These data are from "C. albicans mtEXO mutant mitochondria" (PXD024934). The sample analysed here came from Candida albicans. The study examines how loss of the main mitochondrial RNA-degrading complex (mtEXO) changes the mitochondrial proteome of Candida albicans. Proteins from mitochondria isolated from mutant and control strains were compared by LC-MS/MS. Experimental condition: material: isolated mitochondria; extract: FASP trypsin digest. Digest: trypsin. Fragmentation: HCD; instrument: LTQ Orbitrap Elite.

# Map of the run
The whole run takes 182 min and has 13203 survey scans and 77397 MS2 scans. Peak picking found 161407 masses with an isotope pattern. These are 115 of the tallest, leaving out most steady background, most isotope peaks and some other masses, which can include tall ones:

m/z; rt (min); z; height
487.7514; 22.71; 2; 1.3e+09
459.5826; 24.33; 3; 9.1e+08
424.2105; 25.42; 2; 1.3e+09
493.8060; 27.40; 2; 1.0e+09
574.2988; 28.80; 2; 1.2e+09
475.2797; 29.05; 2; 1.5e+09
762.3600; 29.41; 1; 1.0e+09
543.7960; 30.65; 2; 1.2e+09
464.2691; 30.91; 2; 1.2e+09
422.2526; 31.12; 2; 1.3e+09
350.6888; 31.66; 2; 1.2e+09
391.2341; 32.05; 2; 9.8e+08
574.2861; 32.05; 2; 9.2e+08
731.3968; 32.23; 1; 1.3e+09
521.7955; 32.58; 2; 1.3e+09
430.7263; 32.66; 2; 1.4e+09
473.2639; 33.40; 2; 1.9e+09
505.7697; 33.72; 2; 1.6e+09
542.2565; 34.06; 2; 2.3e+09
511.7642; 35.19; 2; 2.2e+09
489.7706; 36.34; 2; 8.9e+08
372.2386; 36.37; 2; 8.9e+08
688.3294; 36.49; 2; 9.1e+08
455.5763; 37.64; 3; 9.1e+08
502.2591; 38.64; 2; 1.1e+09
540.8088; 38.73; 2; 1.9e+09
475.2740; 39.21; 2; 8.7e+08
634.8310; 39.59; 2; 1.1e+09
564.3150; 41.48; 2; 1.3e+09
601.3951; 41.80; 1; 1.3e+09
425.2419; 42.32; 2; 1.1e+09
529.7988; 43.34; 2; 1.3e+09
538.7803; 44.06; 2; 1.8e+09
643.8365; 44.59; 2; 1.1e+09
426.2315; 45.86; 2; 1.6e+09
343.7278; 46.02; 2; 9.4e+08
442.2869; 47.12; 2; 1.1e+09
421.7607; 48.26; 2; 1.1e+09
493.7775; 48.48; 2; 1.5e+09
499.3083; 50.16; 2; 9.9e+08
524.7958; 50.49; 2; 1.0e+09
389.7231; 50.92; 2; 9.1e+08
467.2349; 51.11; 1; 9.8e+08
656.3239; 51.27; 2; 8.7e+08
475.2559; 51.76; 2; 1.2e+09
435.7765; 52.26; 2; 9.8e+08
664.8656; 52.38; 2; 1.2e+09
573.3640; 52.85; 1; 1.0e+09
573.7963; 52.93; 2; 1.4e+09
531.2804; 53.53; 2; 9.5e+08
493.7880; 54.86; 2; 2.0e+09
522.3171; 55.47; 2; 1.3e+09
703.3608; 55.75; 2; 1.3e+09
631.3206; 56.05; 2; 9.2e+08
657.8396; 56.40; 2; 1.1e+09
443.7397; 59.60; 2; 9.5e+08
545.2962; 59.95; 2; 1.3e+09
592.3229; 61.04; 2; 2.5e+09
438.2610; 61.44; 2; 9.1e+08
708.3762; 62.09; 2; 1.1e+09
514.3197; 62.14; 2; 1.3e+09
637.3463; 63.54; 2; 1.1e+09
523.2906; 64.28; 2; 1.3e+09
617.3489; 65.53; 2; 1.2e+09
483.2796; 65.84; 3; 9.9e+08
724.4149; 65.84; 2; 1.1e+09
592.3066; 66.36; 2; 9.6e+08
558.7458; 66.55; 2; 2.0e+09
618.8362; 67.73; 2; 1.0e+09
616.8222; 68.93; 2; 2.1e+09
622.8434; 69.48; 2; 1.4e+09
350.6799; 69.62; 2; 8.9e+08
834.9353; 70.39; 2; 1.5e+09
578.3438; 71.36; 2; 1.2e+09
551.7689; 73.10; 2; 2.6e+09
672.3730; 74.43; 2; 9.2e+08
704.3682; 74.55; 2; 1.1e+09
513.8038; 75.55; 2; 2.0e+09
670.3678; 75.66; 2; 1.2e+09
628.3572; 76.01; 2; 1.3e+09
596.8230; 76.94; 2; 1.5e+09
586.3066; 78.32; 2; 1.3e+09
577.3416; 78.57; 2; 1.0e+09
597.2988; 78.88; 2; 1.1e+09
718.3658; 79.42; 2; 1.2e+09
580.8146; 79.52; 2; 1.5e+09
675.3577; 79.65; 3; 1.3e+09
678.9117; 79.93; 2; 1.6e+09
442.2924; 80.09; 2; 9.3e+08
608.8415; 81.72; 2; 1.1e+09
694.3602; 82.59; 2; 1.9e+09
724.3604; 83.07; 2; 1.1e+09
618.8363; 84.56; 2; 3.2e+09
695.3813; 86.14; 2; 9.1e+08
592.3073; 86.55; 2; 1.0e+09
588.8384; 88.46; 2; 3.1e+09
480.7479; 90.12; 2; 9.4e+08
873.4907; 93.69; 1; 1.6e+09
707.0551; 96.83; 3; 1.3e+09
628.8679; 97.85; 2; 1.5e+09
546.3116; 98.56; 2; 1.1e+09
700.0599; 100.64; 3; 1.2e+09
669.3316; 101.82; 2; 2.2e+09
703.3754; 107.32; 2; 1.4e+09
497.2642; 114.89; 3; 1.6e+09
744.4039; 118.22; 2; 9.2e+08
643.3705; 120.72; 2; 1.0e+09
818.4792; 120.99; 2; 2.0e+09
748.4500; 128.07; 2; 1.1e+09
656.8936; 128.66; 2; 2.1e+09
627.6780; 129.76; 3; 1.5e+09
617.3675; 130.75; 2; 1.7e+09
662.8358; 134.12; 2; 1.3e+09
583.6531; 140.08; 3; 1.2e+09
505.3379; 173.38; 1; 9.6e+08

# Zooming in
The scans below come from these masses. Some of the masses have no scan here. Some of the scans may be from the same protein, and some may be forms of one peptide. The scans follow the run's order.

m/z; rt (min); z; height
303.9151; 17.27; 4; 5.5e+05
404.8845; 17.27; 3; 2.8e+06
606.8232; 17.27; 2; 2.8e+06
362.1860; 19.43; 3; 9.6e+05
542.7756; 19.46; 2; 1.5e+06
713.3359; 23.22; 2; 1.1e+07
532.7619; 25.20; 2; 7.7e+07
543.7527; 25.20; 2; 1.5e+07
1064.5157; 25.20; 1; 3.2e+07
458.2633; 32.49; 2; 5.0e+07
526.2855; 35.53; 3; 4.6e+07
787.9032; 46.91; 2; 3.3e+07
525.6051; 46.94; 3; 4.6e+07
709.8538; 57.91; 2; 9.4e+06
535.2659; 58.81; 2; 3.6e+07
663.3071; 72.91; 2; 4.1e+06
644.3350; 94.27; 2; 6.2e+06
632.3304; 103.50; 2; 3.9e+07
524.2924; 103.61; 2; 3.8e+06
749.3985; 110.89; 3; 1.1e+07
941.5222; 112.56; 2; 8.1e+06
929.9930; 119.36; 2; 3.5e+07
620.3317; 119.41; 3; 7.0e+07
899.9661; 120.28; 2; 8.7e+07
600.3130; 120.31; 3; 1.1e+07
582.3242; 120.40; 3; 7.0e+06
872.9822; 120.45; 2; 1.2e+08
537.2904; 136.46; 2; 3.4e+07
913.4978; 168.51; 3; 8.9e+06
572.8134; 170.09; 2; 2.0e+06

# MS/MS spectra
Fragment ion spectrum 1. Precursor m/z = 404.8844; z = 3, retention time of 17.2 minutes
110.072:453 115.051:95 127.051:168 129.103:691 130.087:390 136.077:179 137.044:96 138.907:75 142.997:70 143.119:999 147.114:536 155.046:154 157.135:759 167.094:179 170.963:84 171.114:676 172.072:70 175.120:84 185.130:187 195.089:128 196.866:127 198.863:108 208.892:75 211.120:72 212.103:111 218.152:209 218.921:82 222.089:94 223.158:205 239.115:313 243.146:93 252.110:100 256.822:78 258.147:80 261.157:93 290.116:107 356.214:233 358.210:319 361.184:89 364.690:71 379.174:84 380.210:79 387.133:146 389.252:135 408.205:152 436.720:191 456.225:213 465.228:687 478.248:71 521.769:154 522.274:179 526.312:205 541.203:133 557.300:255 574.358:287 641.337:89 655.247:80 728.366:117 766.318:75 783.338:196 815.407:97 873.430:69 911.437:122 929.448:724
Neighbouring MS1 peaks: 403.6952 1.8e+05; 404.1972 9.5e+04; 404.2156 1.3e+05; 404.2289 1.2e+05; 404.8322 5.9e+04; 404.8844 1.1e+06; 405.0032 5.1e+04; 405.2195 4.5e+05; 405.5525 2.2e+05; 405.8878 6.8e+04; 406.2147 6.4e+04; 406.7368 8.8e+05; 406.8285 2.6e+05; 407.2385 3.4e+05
Annotated peaks: 147.114 (y1), 389.252 (y3), 526.312 (y4), 641.337 (y5), 728.366 (y6), 364.690 (y6^2), 815.407 (y7), 408.205 (y7^2), 436.720 (y8^2), 929.448 (y9), 465.228 (y9^2), 521.769 (y10^2), 171.114 (b2), 129.103 (y1-H2O), 130.087 (y1-NH3), 911.437 (y9-H2O), 456.225 (y9-H2O^2), 143.119 (a2), 115.051 (int GG), 157.135 (int AI-CO), 185.130 (int AI), 243.146 (int NK), 252.110 (int HN), 110.072 (imm(H)), 522.274 (y10^2+i)
Best candidate: VAIGGSSDHNKK 99%
Protein: Cu-binding protein (SCO1, A0A1D8PTX2)

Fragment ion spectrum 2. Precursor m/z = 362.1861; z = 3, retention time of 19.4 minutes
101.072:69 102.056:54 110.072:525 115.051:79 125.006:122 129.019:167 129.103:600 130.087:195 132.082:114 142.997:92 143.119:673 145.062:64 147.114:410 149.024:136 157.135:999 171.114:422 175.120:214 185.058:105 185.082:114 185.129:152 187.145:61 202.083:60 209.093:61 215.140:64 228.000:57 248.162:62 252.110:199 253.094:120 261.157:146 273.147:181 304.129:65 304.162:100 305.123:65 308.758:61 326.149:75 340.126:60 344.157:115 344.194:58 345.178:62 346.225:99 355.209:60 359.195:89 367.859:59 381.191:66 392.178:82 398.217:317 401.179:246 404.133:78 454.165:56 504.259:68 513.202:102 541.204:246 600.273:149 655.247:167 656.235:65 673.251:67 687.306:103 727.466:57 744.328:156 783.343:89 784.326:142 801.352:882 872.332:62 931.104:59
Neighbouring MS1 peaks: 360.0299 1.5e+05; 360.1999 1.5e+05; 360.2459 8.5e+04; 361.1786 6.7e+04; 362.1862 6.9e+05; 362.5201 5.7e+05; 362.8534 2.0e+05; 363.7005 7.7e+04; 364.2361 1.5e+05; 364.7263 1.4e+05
Against scan 1, this peptide measures about 128.09 Da lighter. Recurring here: that scan's b2 and y1. Moved by the same mass, divided by the ion's charge: scan 1's y3 to 261.157 (y2 here), y4 to 398.217 (y3 here), y6 to 600.273 (y5 here), y7 to 687.306 (y6 here), y7^2 to 344.157 (y6^2 here).
Annotated peaks: 147.114 (y1), 261.157 (y2), 398.217 (y3), 600.273 (y5), 687.306 (y6), 344.157 (y6^2), 744.328 (y7), 801.352 (y8), 401.179 (y8^2), 171.114 (b2), 129.103 (y1-H2O), 130.087 (y1-NH3), 381.191 (y3-NH3), 783.343 (y8-H2O), 784.326 (y8-NH3), 392.178 (y8-H2O^2), 143.119 (a2), 115.051 (int GG), 145.062 (int GS), 157.135 (int AI-CO), 185.129 (int AI), 202.083 (int GGS), 252.110 (int HN), 253.094 (int DH), 340.126 (int SDH), 110.072 (imm(H))
Best candidate: VAIGGSSDHNK 99%
Protein: Cu-binding protein (SCO1, A0A1D8PTX2)

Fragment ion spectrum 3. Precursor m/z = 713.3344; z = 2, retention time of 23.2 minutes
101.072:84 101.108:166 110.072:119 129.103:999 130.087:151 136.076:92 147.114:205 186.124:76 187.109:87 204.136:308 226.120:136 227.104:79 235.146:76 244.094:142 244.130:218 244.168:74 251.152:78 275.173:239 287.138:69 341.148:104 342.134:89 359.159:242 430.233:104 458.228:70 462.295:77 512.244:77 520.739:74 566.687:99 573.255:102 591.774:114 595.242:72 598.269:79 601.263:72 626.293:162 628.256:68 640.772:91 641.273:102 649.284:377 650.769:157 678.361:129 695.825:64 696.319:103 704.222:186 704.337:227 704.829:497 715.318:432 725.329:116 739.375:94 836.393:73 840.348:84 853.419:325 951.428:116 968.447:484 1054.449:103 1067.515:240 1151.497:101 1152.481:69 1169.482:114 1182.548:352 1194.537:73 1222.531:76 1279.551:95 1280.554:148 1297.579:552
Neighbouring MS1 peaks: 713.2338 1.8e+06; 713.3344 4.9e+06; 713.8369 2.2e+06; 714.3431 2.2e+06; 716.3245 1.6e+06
Annotated peaks: no assignments
Best candidate: unidentified

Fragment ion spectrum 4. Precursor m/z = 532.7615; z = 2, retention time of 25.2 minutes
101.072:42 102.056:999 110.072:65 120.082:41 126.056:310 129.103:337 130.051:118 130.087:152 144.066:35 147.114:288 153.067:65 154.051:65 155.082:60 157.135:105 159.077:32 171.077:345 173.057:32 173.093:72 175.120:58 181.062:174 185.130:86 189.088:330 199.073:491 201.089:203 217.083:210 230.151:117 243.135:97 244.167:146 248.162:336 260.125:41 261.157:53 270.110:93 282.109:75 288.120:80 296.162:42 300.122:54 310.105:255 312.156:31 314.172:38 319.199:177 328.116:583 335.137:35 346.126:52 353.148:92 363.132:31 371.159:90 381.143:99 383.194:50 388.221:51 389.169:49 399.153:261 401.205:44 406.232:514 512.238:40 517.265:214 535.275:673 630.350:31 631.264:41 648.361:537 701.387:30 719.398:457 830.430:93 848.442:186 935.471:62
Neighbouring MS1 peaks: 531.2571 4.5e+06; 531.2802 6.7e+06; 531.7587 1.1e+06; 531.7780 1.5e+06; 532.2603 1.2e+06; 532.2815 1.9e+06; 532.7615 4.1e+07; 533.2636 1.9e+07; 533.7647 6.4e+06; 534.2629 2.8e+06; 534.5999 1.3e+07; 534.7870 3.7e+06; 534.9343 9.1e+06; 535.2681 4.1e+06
Annotated peaks: 147.114 (y1), 248.162 (y2), 319.199 (y3), 406.232 (y4), 535.275 (y5), 648.361 (y6), 719.398 (y7), 848.442 (y8), 935.471 (y9), 217.083 (b2), 346.126 (b3), 129.103 (y1-H2O), 130.087 (y1-NH3), 230.151 (y2-H2O), 388.221 (y4-H2O), 517.265 (y5-H2O), 630.350 (y6-H2O), 701.387 (y7-H2O), 830.430 (y8-H2O), 199.073 (b2-H2O), 328.116 (b3-H2O), 399.153 (b4-H2O), 512.238 (b5-H2O), 102.056 (a1), 189.088 (a2), 155.082 (int AT-H2O), 157.135 (int AL-CO), 159.077 (int SA), 173.093 (int AT), 185.130 (int AL), 201.089 (int EA), 243.135 (int LE), 260.125 (int SAT), 270.110 (int SEA-H2O), 288.120 (int SEA), 296.162 (int EAL-H2O), 314.172 (int EAL), 389.169 (int ESAT), 401.205 (int SEAL)
Best candidate: ESEALESATK 99%
Protein: Cu-binding protein (SCO1, A0A1D8PTX2)

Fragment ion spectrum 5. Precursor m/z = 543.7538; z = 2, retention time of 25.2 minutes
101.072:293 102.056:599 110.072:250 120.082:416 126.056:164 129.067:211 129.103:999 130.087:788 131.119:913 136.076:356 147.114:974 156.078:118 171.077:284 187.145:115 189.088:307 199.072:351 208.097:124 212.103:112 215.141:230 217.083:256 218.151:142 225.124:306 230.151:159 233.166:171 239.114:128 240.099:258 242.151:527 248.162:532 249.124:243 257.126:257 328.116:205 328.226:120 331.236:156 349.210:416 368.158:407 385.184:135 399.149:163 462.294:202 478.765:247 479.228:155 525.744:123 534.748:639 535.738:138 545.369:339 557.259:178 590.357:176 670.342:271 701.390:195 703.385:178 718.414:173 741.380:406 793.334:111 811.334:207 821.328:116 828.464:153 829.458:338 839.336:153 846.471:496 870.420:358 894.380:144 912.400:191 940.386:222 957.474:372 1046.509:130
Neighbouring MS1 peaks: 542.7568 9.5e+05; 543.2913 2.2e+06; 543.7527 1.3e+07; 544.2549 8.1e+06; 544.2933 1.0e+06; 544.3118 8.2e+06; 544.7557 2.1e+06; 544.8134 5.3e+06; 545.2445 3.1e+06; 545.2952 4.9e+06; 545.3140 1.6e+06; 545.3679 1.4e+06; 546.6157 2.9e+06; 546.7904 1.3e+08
Relative to scan 4, this peptide measures about 21.98 Da heavier. The peaks in common include scan 4's b2, y1 and y2. Moved by the same mass: scan 4's y5 to 557.259, y6 to 670.342, y7 to 741.380, y8 to 870.420.
Annotated peaks: 147.114 (y1), 248.162 (y2), 557.259 (y5), 670.342 (y6), 741.380 (y7), 870.420 (y8), 479.228 (y9^2), 217.083 (b2), 839.336 (b8), 940.386 (b9), 129.103 (y1-H2O), 130.087 (y1-NH3), 230.151 (y2-H2O), 199.072 (b2-H2O), 328.116 (b3-H2O), 399.149 (b4-H2O), 821.328 (b8-H2O), 102.056 (a1), 189.088 (a2), 912.400 (a9), 534.748 (parent-H2O^2)
Best candidate: ESEALESATK plus a sodium ion in place of a proton (+21.982 Da), site not determined 90%
Protein: Cu-binding protein (SCO1, A0A1D8PTX2)

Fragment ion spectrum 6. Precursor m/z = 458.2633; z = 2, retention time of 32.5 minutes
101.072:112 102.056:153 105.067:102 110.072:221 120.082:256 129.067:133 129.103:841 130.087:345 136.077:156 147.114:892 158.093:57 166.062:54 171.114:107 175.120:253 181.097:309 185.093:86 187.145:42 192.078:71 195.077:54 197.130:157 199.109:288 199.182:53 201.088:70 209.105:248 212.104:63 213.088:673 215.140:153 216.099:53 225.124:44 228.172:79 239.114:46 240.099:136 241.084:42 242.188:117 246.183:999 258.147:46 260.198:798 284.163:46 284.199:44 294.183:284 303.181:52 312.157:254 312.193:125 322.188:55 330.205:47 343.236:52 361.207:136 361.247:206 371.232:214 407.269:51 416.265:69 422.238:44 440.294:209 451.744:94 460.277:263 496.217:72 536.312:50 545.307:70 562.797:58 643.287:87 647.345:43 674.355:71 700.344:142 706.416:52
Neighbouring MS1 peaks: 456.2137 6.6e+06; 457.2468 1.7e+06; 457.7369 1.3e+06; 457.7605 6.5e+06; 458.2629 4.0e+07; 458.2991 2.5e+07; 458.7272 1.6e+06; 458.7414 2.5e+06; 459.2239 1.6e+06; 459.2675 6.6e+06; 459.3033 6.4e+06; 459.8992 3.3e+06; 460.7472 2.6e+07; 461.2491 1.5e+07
Annotated peaks: 147.114 (y1), 706.416 (y6), 422.238 (y7^2), 209.105 (b2), 322.188 (b3), 129.103 (y1-H2O), 130.087 (y1-NH3), 258.147 (y2-H2O), 102.056 (imm(E)), 110.072 (imm(H)), 120.082 (imm(F))
Best candidate: AHIVAFEK isolated at M+1 90%; AHLVAFEK isolated at M+1 5%
Protein: Putative NADPH-dependent methylglyoxal reductase GRP2 (GRP2, P83775)

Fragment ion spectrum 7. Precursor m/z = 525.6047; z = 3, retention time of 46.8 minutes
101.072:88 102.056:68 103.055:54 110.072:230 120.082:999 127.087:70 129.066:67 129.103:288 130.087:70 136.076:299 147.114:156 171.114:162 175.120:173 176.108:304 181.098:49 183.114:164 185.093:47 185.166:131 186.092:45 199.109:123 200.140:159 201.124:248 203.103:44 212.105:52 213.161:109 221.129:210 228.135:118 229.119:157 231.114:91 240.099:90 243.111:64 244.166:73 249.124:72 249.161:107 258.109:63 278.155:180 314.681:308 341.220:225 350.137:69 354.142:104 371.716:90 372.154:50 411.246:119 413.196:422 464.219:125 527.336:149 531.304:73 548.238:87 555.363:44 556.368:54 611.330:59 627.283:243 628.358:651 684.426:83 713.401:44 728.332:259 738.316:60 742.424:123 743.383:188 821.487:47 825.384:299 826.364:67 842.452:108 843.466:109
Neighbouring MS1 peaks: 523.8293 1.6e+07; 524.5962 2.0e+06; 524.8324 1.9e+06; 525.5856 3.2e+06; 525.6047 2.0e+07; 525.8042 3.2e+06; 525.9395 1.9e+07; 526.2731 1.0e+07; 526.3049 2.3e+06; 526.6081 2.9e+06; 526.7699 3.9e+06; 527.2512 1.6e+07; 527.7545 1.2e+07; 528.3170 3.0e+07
Annotated peaks: 175.120 (y1), 531.304 (y4), 628.358 (y5), 314.681 (y5^2), 743.383 (y6), 842.452 (y7), 249.124 (b2), 611.330 (y5-NH3), 231.114 (b2-H2O), 221.129 (a2), 354.142 (int EQN-H2O), 372.154 (int EQN), 101.072 (imm(Q)), 102.056 (imm(E)), 120.082 (imm(F))
Best candidate: FTEQNLVDPNNKR 99%
Protein: Cu-binding protein (SCO1, A0A1D8PTX2)

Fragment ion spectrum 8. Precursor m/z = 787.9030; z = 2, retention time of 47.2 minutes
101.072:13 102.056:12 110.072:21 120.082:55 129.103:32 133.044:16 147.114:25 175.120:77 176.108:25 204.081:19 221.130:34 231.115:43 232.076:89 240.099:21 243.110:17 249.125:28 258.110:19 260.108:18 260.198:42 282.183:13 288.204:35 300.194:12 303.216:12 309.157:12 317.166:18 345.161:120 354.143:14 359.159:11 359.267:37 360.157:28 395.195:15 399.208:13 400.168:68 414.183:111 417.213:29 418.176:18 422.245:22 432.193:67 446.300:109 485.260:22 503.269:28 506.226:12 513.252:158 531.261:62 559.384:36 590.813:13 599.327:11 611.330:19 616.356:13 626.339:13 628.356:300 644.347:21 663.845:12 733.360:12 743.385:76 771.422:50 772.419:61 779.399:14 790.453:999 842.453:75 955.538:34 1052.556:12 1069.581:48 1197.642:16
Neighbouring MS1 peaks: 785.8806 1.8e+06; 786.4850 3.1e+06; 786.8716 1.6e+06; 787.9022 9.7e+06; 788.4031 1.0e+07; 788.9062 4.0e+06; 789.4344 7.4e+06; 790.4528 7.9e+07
Same neutral mass as scan 7, in a different charge state and at about the same time. Recurring here: that scan's b2, y1, y5, y6 and y7.
Annotated peaks: 175.120 (y1), 303.216 (y2), 628.356 (y5), 743.385 (y6), 842.453 (y7), 955.538 (y8), 1069.581 (y9), 1197.642 (y10), 599.327 (y10^2), 663.845 (y11^2), 249.125 (b2), 506.226 (b4), 733.360 (b6), 611.330 (y5-NH3), 1052.556 (y9-NH3), 590.813 (y10-NH3^2), 231.115 (b2-H2O), 360.157 (b3-H2O), 221.130 (a2), 779.399 (parent-NH3^2), 359.159 (int TEQ), 101.072 (imm(Q)), 102.056 (imm(E)), 120.082 (imm(F))
Best candidate: FTEQNLVDPNNKR 99%
Protein: Cu-binding protein (SCO1, A0A1D8PTX2)

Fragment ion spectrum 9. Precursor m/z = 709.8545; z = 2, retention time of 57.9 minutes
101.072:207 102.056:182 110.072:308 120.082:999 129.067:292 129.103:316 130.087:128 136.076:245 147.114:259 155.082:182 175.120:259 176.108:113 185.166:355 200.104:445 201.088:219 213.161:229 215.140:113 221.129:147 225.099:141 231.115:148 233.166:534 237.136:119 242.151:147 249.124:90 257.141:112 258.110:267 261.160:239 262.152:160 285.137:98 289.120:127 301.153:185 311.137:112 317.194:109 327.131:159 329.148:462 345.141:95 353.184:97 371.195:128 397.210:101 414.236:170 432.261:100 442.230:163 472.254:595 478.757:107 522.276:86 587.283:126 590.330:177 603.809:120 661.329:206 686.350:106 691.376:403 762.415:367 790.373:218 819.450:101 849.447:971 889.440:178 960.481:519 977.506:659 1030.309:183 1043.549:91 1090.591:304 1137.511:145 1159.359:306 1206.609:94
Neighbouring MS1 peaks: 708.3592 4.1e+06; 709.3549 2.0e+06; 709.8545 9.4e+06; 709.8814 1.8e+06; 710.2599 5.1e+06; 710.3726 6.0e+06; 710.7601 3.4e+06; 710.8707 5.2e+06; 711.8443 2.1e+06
Against scan 8, this peptide measures about 156.10 Da lighter. Shared peaks include that scan's b2. Moved by the same mass: scan 8's y2 to 147.114 (y1 here), y5 to 472.254 (y4 here), y6 to 587.283 (y5 here), y7 to 686.350 (y6 here).
Annotated peaks: 147.114 (y1), 261.160 (y2), 472.254 (y4), 587.283 (y5), 686.350 (y6), 249.124 (b2), 129.103 (y1-H2O), 130.087 (y1-NH3), 231.115 (b2-H2O), 221.129 (a2), 101.072 (imm(Q)), 102.056 (imm(E)), 120.082 (imm(F))
Best candidate: FTEQNLVDPNNK 99%
Protein: Cu-binding protein (SCO1, A0A1D8PTX2)
Likely co-fragmented peptide: AGAELQSATSAAVSR/2 at m/z 709.87, with 129.067 (b2), 175.120 (y1), 200.104 (b3), 262.152 (y2), 329.148 (b4), 432.261 (y4), 442.230 (b5), 590.330 (y6), 691.376 (y7), 762.415 (y8), 849.447 (y9), 977.506 (y10), 1090.591 (y11)

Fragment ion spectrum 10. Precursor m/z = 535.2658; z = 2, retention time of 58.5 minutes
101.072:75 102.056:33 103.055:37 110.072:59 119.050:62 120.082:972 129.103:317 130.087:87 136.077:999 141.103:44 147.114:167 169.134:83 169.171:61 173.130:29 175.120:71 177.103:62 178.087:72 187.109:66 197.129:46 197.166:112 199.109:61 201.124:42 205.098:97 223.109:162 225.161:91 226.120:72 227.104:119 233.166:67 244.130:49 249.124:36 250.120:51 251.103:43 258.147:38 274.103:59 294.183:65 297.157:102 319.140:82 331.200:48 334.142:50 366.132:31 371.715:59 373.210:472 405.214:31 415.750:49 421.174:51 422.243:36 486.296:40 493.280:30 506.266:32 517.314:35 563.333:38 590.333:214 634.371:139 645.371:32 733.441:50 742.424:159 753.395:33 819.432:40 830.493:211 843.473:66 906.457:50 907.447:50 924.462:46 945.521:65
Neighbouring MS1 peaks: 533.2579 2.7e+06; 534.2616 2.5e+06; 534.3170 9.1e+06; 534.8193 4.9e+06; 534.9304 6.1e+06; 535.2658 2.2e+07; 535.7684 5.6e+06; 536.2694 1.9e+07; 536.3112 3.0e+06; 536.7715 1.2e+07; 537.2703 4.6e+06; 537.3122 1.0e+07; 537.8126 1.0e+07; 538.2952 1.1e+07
Annotated peaks: 147.114 (y1), 373.210 (y3), 486.296 (y4), 819.432 (y7), 906.457 (y8), 251.103 (b2), 366.132 (b3), 129.103 (y1-H2O), 130.087 (y1-NH3), 258.147 (y2-H2O), 223.109 (a2), 199.109 (int PE-CO), 227.104 (int PE), 274.103 (int SDA), 334.142 (int DAF), 421.174 (int SDAF), 102.056 (imm(E)), 120.082 (imm(F)), 136.077 (imm(Y))
Best candidate: YSDAFIPEK 99%
Protein: Cu-binding protein (SCO1, A0A1D8PTX2)

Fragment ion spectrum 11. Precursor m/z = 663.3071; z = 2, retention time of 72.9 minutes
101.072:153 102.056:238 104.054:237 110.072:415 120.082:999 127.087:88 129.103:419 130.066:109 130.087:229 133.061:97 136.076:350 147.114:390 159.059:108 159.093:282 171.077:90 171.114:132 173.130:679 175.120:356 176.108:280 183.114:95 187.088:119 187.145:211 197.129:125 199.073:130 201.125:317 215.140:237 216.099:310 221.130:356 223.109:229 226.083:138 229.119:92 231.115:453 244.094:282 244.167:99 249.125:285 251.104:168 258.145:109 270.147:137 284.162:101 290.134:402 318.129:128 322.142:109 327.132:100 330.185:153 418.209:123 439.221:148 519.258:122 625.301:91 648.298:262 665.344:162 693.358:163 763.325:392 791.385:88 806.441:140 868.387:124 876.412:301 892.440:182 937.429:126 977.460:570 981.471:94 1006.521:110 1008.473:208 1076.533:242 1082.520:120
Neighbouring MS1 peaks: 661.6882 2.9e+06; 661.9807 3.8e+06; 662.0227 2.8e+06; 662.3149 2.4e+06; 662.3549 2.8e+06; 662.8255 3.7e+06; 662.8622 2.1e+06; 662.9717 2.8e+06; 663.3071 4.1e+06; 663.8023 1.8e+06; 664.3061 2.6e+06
Annotated peaks: 147.114 (y1), 439.221 (y3), 625.301 (y4), 868.387 (y6), 981.471 (y7), 1082.520 (y8), 244.094 (b2), 129.103 (y1-H2O), 130.087 (y1-NH3), 258.145 (y2-H2O), 226.083 (b2-H2O), 327.132 (b3-H2O), 216.099 (a2), 101.072 (imm(Q)), 102.056 (imm(E)), 136.076 (imm(Y)), 159.093 (imm(W))
Best candidate: NETLDQWYEK 99%
Protein: protein-serine/threonine phosphatase (PTC2, A0A1D8PRZ8)
Likely co-fragmented peptide: FTVTLDETNER/2 at m/z 662.82, with 175.120 (y1), 249.125 (b2), 418.209 (y3), 519.258 (y4), 648.298 (y5), 763.325 (y6), 876.412 (y7), 977.460 (y8), 1076.533 (y9)

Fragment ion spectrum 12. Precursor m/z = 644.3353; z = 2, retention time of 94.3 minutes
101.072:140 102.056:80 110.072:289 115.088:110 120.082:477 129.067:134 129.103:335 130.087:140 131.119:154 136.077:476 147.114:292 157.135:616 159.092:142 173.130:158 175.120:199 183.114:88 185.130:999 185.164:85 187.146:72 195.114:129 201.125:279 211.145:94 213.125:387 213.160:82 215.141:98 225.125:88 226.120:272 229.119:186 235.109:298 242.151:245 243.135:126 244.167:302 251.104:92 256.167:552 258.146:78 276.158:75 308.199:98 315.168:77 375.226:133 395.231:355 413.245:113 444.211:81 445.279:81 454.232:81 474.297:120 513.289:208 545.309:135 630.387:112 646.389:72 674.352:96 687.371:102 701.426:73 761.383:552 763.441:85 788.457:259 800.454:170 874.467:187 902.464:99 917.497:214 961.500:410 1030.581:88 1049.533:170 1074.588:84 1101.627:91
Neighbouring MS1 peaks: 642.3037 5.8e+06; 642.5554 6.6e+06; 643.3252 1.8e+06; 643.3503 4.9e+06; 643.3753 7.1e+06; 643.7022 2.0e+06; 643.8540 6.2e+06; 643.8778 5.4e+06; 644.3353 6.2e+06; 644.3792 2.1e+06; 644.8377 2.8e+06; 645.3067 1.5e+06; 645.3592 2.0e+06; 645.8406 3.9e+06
Annotated peaks: 147.114 (y1), 244.167 (y2), 687.371 (y6), 800.454 (y7), 513.289 (y9^2), 129.103 (y1-H2O), 130.087 (y1-NH3), 235.109 (a2), 101.072 (imm(Q)), 120.082 (imm(F))
Best candidate: DFPQLDSQLPK 99%
Protein: Putative NADPH-dependent methylglyoxal reductase GRP2 (GRP2, P83775)
Likely co-fragmented peptide: IAALESAGVVVEK/2 at m/z 643.38, with 185.130 (b2), 256.167 (b3), 276.158 (y2), 375.226 (y3), 474.297 (y4), 630.387 (y6), 701.426 (y7), 788.457 (y8), 917.497 (y9), 1030.581 (y10), 1101.627 (y11)

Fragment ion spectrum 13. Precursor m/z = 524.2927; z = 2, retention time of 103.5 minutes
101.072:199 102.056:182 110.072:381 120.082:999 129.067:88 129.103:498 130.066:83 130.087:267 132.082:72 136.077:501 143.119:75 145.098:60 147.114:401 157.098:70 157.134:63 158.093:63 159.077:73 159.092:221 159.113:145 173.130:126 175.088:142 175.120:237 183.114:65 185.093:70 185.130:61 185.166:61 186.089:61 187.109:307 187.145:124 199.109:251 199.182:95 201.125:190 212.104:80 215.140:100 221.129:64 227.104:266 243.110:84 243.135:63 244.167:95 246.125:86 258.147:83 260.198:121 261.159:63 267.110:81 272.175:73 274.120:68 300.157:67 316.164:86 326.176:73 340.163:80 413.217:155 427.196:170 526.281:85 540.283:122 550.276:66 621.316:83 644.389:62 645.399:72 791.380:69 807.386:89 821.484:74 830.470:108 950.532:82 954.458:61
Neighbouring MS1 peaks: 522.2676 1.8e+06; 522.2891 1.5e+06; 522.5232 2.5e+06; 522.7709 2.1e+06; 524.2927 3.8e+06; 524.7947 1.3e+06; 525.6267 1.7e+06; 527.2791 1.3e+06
Annotated peaks: 147.114 (y1), 260.198 (y2), 821.484 (y7), 950.532 (y8), 227.104 (b2), 326.176 (b3), 129.103 (y1-H2O), 130.087 (y1-NH3), 199.109 (a2), 300.157 (int LDA), 102.056 (imm(E)), 136.077 (imm(Y))
Best candidate: PEVLDAYLK 98%
Protein: Cu-binding protein (SCO1, A0A1D8PTX2)

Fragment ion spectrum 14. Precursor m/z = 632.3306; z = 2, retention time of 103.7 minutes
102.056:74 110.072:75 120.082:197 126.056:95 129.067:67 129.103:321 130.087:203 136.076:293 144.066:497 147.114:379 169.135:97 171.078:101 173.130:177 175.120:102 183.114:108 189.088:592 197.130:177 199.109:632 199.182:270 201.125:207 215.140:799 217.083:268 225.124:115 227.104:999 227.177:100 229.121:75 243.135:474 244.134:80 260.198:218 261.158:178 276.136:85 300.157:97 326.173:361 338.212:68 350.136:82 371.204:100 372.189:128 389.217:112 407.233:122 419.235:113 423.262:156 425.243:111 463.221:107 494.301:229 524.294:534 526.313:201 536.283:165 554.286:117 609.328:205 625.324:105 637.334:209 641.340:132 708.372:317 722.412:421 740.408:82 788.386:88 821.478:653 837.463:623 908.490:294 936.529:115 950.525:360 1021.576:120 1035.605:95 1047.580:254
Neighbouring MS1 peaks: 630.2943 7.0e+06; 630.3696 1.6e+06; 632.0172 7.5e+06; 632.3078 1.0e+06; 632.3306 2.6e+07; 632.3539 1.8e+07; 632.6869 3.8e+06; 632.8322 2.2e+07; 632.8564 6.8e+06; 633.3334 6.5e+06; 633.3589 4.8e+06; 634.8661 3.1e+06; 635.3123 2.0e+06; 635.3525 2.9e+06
Against scan 13, the neutral mass is about 216.08 Da heavier. Recurring here: that scan's y1, y2, y7 and y8.
Annotated peaks: 147.114 (y1), 260.198 (y2), 423.262 (y3), 494.301 (y4), 609.328 (y5), 722.412 (y6), 821.478 (y7), 950.525 (y8), 1047.580 (y9), 524.294 (y9^2), 217.083 (b2), 129.103 (y1-H2O), 130.087 (y1-NH3), 189.088 (a2), 300.157 (int LDA), 326.173 (int PEV), 350.136 (int DAY), 463.221 (int LDAY), 554.286 (int PEVLD), 625.324 (int PEVLDA), 102.056 (imm(E)), 136.076 (imm(Y))
Best candidate: DTPEVLDAYLK 99%
Protein: Cu-binding protein (SCO1, A0A1D8PTX2)
Likely co-fragmented peptide: ELLSLATFQNK/2 at m/z 632.35, with 243.135 (b2), 261.158 (y2), 389.217 (y3), 536.283 (y4), 637.334 (y5), 708.372 (y6), 908.490 (y8), 1021.576 (y9)

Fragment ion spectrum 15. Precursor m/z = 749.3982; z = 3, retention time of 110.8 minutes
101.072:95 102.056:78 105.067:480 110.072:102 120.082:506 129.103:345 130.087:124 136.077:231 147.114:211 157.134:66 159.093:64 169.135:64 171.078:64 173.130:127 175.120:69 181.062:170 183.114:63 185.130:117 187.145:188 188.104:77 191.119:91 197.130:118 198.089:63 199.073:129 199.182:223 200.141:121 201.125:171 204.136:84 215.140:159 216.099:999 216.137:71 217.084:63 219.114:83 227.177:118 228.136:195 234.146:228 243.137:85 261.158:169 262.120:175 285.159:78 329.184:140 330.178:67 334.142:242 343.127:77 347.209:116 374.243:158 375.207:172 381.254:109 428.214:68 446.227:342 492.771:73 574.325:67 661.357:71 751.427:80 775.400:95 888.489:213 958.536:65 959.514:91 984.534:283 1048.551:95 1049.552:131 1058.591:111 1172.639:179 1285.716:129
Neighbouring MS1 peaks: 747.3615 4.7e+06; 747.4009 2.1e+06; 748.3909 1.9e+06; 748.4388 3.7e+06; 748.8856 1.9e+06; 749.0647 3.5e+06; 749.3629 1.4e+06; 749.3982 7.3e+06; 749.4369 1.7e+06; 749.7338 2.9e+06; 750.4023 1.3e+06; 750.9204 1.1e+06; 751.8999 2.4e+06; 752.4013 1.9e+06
Annotated peaks: 147.114 (y1), 234.146 (y2), 446.227 (y4), 574.325 (y5), 661.357 (y6), 775.400 (y7), 888.489 (y8), 1058.591 (y10), 1172.639 (y11), 1285.716 (y12), 216.099 (b2), 329.184 (b3), 129.103 (y1-H2O), 130.087 (y1-NH3), 216.137 (y2-H2O), 428.214 (y4-H2O), 984.534 (y9-NH3), 492.771 (y9-NH3^2), 198.089 (b2-H2O), 199.073 (b2-NH3), 188.104 (a2), 285.159 (int ING), 330.178 (int NSK), 101.072 (imm(Q)), 102.056 (imm(E))
Best candidate: SQLNTSSEIINGLLNSKPDSK isolated at M+1 95%
Protein: Putative NADPH-dependent methylglyoxal reductase GRP2 (GRP2, P83775)

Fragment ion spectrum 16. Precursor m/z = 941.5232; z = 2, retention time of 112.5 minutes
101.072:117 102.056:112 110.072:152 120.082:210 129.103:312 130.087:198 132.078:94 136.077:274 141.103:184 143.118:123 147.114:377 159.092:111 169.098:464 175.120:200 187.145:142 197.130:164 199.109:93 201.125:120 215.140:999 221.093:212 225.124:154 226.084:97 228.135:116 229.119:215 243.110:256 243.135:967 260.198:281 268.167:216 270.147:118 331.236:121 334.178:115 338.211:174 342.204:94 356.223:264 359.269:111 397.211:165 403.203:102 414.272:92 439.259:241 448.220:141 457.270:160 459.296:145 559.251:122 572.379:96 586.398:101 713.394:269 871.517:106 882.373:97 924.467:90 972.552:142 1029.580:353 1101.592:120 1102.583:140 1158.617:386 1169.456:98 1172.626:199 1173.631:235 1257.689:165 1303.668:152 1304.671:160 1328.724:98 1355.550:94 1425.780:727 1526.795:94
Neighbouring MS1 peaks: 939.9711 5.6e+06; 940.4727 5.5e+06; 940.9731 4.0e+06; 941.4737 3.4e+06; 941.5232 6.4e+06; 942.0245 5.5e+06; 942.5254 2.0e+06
Annotated peaks: 147.114 (y1), 260.198 (y2), 331.236 (y3), 459.296 (y4), 572.379 (y5), 972.552 (y9), 1029.580 (y10), 1158.617 (y11), 1257.689 (y12), 1328.724 (y13), 1425.780 (y14), 713.394 (y14^2), 243.135 (b2), 356.223 (b3), 457.270 (b4), 129.103 (y1-H2O), 130.087 (y1-NH3), 225.124 (b2-H2O), 338.211 (b3-H2O), 439.259 (b4-H2O), 102.056 (a1), 215.140 (a2), 141.103 (int PA-CO), 169.098 (int PA), 199.109 (int TP), 201.125 (int VE-CO), 229.119 (int VE), 268.167 (int PAV), 270.147 (int TPA), 397.211 (int PAVE), 101.072 (imm(Q))
Best candidate: ELLTPAVEGTNNALQAIK 99%
Protein: Putative NADPH-dependent methylglyoxal reductase GRP2 (GRP2, P83775)
Likely co-fragmented peptide: YGLNQMAEEQENLVLK/2 at m/z 939.97, with 221.093 (b2), 334.178 (b3), 359.269 (y3), 448.220 (b4), 586.398 (y5), 1101.592 (y9), 1172.626 (y10), 1303.668 (y11)

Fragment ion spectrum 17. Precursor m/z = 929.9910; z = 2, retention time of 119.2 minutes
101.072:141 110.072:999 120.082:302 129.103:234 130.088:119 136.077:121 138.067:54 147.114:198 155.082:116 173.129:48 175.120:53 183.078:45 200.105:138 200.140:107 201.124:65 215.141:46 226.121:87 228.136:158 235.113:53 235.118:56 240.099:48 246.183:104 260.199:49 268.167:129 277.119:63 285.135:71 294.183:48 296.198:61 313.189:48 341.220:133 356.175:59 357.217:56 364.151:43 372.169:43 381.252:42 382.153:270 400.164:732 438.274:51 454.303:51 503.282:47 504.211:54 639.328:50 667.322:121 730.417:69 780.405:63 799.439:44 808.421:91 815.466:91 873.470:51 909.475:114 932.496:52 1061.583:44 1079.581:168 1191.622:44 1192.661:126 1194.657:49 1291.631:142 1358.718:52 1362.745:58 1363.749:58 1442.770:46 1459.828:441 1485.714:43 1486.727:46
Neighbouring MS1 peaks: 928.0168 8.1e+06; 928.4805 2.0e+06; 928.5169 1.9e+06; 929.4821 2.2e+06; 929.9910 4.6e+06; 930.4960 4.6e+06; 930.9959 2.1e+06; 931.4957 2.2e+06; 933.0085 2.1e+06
Annotated peaks: 147.114 (y1), 246.183 (y2), 503.282 (y4), 808.421 (y7), 909.475 (y8), 1079.581 (y10), 1192.661 (y11), 1362.745 (y13), 1459.828 (y14), 730.417 (y14^2), 400.164 (b3), 667.322 (b6), 780.405 (b7), 129.103 (y1-H2O), 130.088 (y1-NH3), 357.217 (y3-NH3), 1061.583 (y10-H2O), 382.153 (b3-H2O), 932.496 (b9-H2O), 1191.622 (b12-H2O), 372.169 (a3), 639.328 (a6), 155.082 (int PG), 200.140 (int QV-CO), 215.141 (int LT), 228.136 (int QV), 235.118 (int HP), 268.167 (int PGI), 277.119 (int FE), 285.135 (int FH), 341.220 (int GIIG), 381.252 (int PGII), 438.274 (int PGIIG), 101.072 (imm(Q)), 110.072 (imm(H)), 120.082 (imm(F)), 1363.749 (y13+i)
Best candidate: DFHPGIIGLTGTFEQVK 99%
Protein: Cu-binding protein (SCO1, A0A1D8PTX2)

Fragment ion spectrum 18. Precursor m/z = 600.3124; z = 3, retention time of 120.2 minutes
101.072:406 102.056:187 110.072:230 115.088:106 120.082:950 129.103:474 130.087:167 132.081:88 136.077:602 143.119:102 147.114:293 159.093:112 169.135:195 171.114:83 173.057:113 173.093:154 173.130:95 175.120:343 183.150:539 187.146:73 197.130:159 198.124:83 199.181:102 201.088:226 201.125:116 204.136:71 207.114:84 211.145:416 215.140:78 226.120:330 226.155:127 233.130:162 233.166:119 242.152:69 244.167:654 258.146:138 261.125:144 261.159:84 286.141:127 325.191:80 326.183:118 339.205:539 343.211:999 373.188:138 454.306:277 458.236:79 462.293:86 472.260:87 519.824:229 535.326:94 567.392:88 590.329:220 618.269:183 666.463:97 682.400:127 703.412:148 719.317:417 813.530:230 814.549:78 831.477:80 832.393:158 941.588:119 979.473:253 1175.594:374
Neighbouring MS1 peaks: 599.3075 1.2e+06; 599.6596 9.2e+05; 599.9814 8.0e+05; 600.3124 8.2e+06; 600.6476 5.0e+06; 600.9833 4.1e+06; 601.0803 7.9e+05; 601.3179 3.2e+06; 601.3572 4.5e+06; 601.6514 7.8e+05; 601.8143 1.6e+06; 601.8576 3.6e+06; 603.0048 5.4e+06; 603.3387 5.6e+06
Annotated peaks: 175.120 (y1), 343.211 (y3), 458.236 (y4), 618.269 (y5), 719.317 (y6), 979.473 (y8), 1175.594 (y10), 173.057 (b2), 286.141 (b3), 326.183 (y3-NH3), 258.146 (a3), 325.191 (int QPV), 339.205 (int PIQ), 472.260 (int QPVF), 535.326 (int PIQPV), 682.400 (int PIQPVF), 101.072 (imm(Q)), 120.082 (imm(F))
Best candidate: DGIPIQPVFITC[+57.0215]DPAR 99%
Protein: Cu-binding protein (SCO1, A0A1D8PTX2)

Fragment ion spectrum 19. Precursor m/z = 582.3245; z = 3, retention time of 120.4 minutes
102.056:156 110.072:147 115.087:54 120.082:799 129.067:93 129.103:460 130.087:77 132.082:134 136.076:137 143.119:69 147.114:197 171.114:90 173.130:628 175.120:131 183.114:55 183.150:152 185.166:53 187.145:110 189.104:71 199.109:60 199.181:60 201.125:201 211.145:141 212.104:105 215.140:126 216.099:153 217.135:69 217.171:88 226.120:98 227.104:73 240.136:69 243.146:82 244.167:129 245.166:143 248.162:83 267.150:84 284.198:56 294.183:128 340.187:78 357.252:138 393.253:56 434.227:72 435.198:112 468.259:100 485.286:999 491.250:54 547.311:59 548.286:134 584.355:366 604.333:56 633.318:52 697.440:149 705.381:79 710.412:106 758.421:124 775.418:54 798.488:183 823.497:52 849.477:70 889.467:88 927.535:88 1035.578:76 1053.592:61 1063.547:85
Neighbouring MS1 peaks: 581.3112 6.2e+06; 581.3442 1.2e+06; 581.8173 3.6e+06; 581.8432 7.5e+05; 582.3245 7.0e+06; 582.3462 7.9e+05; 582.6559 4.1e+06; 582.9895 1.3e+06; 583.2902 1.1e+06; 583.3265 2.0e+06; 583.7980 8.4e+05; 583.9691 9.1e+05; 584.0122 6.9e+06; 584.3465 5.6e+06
Annotated peaks: 147.114 (y1), 248.162 (y2), 491.250 (y4), 604.333 (y5), 705.381 (y6), 1063.547 (y10), 201.125 (b2), 129.103 (y1-H2O), 130.087 (y1-NH3), 183.114 (b2-H2O), 240.136 (b3-H2O), 173.130 (a2), 212.104 (int GGP), 284.198 (int LIG), 120.082 (imm(F))
Best candidate: SIGTPLIGGPFTLQDTK 90%
Protein: Cu-binding protein (SCO1, A0A1D8PTX2)

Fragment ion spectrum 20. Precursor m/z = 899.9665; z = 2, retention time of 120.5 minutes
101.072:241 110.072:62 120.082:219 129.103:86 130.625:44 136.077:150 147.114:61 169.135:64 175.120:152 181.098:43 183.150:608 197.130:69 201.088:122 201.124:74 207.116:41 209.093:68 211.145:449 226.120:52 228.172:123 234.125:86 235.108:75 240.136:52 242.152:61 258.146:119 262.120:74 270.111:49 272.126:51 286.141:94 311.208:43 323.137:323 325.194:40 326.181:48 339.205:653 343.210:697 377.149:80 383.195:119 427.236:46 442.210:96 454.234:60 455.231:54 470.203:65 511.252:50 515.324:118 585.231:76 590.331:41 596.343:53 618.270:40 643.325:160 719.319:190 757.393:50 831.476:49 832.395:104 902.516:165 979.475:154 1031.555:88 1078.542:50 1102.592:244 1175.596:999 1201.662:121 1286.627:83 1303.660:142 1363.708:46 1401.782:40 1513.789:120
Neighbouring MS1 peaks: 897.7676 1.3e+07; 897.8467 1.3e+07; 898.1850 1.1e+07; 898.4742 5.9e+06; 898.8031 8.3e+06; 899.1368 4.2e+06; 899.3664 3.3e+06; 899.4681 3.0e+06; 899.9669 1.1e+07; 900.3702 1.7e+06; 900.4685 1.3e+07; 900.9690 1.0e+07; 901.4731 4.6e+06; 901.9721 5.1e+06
Same neutral mass as scan 18, in a different charge state and at about the same time. The peaks in common include that scan's b3, y1, y3, y5, y6, y8 and y10.
Annotated peaks: 175.120 (y1), 343.210 (y3), 618.270 (y5), 719.319 (y6), 979.475 (y8), 1078.542 (y9), 1175.596 (y10), 1303.660 (y11), 1513.789 (y13), 757.393 (y13^2), 286.141 (b3), 383.195 (b4), 326.181 (y3-NH3), 1286.627 (y11-NH3), 643.325 (y11-H2O^2), 258.146 (a3), 339.205 (int PIQ), 101.072 (imm(Q)), 120.082 (imm(F))
Best candidate: DGIPIQPVFITC[+57.0215]DPAR 99%
Protein: Cu-binding protein (SCO1, A0A1D8PTX2)

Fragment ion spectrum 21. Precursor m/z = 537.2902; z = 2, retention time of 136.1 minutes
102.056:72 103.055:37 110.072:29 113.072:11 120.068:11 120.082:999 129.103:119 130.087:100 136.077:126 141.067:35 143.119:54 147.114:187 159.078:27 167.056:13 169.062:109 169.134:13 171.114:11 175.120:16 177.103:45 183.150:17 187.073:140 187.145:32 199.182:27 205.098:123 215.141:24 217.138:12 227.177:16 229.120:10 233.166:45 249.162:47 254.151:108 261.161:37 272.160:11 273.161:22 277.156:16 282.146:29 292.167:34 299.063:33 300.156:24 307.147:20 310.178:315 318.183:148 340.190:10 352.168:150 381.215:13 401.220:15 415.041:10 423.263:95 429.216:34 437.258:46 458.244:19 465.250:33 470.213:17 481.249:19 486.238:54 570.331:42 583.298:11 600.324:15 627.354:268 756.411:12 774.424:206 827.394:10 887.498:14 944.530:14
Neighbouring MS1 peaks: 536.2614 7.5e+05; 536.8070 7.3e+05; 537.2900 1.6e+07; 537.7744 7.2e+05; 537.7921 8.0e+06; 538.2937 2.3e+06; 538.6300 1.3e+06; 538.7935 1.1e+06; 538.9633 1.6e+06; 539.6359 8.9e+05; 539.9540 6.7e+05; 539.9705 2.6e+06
Annotated peaks: 147.114 (y1), 310.178 (y2), 423.263 (y3), 570.331 (y4), 627.354 (y5), 774.424 (y6), 944.530 (y8), 187.073 (b2), 300.156 (b3), 129.103 (y1-H2O), 130.087 (y1-NH3), 292.167 (y2-H2O), 277.156 (y4-NH3^2), 169.062 (b2-H2O), 282.146 (b3-H2O), 429.216 (b4-H2O), 486.238 (b5-H2O), 102.056 (a1), 159.078 (a2), 272.160 (a3), 143.119 (int GI-CO), 171.114 (int GI), 177.103 (int FG-CO), 205.098 (int FG), 233.166 (int IF-CO), 261.161 (int IF), 318.183 (int GIF), 352.168 (int FGF), 465.250 (int IFGF), 481.249 (int GFLY), 120.082 (imm(F)), 136.077 (imm(Y))
Best candidate: EGIFGFLYK 99%
Protein: Cu-binding protein (SCO1, A0A1D8PTX2)

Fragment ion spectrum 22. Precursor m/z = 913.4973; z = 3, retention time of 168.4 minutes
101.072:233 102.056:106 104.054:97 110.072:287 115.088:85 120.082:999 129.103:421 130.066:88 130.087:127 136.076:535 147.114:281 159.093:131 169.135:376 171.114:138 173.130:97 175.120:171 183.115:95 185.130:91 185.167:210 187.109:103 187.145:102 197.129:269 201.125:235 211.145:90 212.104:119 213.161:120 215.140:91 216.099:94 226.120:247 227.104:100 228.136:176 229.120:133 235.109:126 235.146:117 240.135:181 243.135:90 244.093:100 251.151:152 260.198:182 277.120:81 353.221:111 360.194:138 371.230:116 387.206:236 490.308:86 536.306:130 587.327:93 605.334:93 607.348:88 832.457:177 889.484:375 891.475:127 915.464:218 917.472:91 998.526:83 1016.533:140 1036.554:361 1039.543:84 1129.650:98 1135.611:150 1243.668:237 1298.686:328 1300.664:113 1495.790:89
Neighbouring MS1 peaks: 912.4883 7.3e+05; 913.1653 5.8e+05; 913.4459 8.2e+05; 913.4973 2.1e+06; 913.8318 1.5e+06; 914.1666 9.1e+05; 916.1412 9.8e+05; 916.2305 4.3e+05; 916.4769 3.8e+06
Annotated peaks: 147.114 (y1), 260.198 (y2), 536.306 (y4), 607.348 (y5), 832.457 (y7), 889.484 (y8), 1036.554 (y9), 1135.611 (y10), 1298.686 (y11), 917.472 (b8), 1016.533 (b9), 1243.668 (b11), 129.103 (y1-H2O), 130.087 (y1-NH3), 371.230 (y3-H2O), 240.135 (b2-H2O), 226.120 (b4-H2O^2), 998.526 (b9-H2O), 102.056 (a1), 169.135 (int PV-CO), 173.130 (int LS-CO), 183.115 (int LS-H2O), 185.167 (int VI-CO), 187.109 (int SV), 187.145 (int TL-CO), 197.129 (int PV), 201.125 (int LS), 212.104 (int PN), 213.161 (int VI), 215.140 (int TL), 228.136 (int IN), 243.135 (int EI), 277.120 (int FE), 360.194 (int PVY), 101.072 (imm(Q)), 120.082 (imm(F)), 136.076 (imm(Y))
Best candidate: EKPNFTLSVINPVYVFGPQAFEIK isolated at M+1 99%
Protein: Putative NADPH-dependent methylglyoxal reductase GRP2 (GRP2, P83775)

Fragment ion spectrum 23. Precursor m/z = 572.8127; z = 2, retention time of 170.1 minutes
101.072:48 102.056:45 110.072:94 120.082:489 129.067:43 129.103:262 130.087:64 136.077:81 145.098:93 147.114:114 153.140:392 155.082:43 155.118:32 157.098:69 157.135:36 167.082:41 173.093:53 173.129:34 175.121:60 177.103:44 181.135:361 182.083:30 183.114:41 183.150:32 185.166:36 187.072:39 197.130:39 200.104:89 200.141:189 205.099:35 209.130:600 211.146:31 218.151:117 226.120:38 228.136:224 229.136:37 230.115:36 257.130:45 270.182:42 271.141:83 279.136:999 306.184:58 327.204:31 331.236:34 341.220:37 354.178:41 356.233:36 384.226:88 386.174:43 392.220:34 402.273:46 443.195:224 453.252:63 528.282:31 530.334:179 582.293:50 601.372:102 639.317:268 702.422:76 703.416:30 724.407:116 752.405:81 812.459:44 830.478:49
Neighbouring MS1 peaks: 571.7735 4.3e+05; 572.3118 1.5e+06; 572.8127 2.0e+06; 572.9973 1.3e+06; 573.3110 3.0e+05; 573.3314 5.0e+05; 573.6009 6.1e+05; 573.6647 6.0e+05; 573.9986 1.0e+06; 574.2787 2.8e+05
Annotated peaks: no assignments
Best candidate: no reliable match
Several fragments fit a peptide of similar m/z: GVINIVSGFGATAGAAIAK/3 at m/z 573.00, with 147.114 (y1), 157.098 (b2), 218.151 (y2), 270.182 (b3), 331.236 (y3), 384.226 (b4), 402.273 (y4), 830.478 (y10)

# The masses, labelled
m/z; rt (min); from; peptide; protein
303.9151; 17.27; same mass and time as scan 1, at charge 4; VAIGGSSDHNKK; SCO1
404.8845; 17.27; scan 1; VAIGGSSDHNKK; SCO1
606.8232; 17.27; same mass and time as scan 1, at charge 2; VAIGGSSDHNKK; SCO1
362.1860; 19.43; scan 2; VAIGGSSDHNK; SCO1
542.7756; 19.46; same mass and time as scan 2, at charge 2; VAIGGSSDHNK; SCO1
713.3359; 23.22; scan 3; unknown; -
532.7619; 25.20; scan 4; ESEALESATK; SCO1
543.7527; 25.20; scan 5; ESEALESATK with a sodium ion in place of a proton (+21.982 Da) (unlocalised); SCO1
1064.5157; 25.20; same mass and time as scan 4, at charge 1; ESEALESATK; SCO1
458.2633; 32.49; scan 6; AHIVAFEK isolated at M+1; GRP2
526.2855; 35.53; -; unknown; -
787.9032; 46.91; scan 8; FTEQNLVDPNNKR; SCO1
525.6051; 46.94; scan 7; FTEQNLVDPNNKR; SCO1
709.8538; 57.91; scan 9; FTEQNLVDPNNK; SCO1
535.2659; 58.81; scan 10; YSDAFIPEK; SCO1
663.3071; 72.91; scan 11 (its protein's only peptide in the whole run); NETLDQWYEK; PTC2 (rests on one peptide)
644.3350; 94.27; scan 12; DFPQLDSQLPK; GRP2
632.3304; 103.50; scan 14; DTPEVLDAYLK; SCO1
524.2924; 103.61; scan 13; PEVLDAYLK; SCO1
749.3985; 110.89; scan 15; SQLNTSSEIINGLLNSKPDSK isolated at M+1; GRP2
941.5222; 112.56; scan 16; ELLTPAVEGTNNALQAIK; GRP2
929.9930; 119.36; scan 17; DFHPGIIGLTGTFEQVK; SCO1
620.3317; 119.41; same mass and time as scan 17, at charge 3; DFHPGIIGLTGTFEQVK; SCO1
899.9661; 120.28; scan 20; DGIPIQPVFITC[+57.0215]DPAR; SCO1
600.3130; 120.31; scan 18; DGIPIQPVFITC[+57.0215]DPAR; SCO1
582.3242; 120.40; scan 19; SIGTPLIGGPFTLQDTK; SCO1
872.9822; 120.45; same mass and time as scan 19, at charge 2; SIGTPLIGGPFTLQDTK; SCO1
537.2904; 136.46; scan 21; EGIFGFLYK; SCO1
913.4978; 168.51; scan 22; EKPNFTLSVINPVYVFGPQAFEIK isolated at M+1; GRP2
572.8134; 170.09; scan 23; unknown; -

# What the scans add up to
- Scans 1, 2, 4, 5, 7, 8, 9, 10, 13, 14, 17, 18, 19, 20 and 21: 12 peptides of Cu-binding protein (SCO1, A0A1D8PTX2). These scans cover residues 55-66, 112-128, 132-144, 176-219, 265-274, 278-286 and 293-301 of its 301 residues.
- Scans 6, 12, 15, 16 and 22: 5 peptides of Putative NADPH-dependent methylglyoxal reductase GRP2 (GRP2, P83775). These scans cover residues 102-119, 189-212, 215-235, 252-259 and 286-296 of its 341 residues.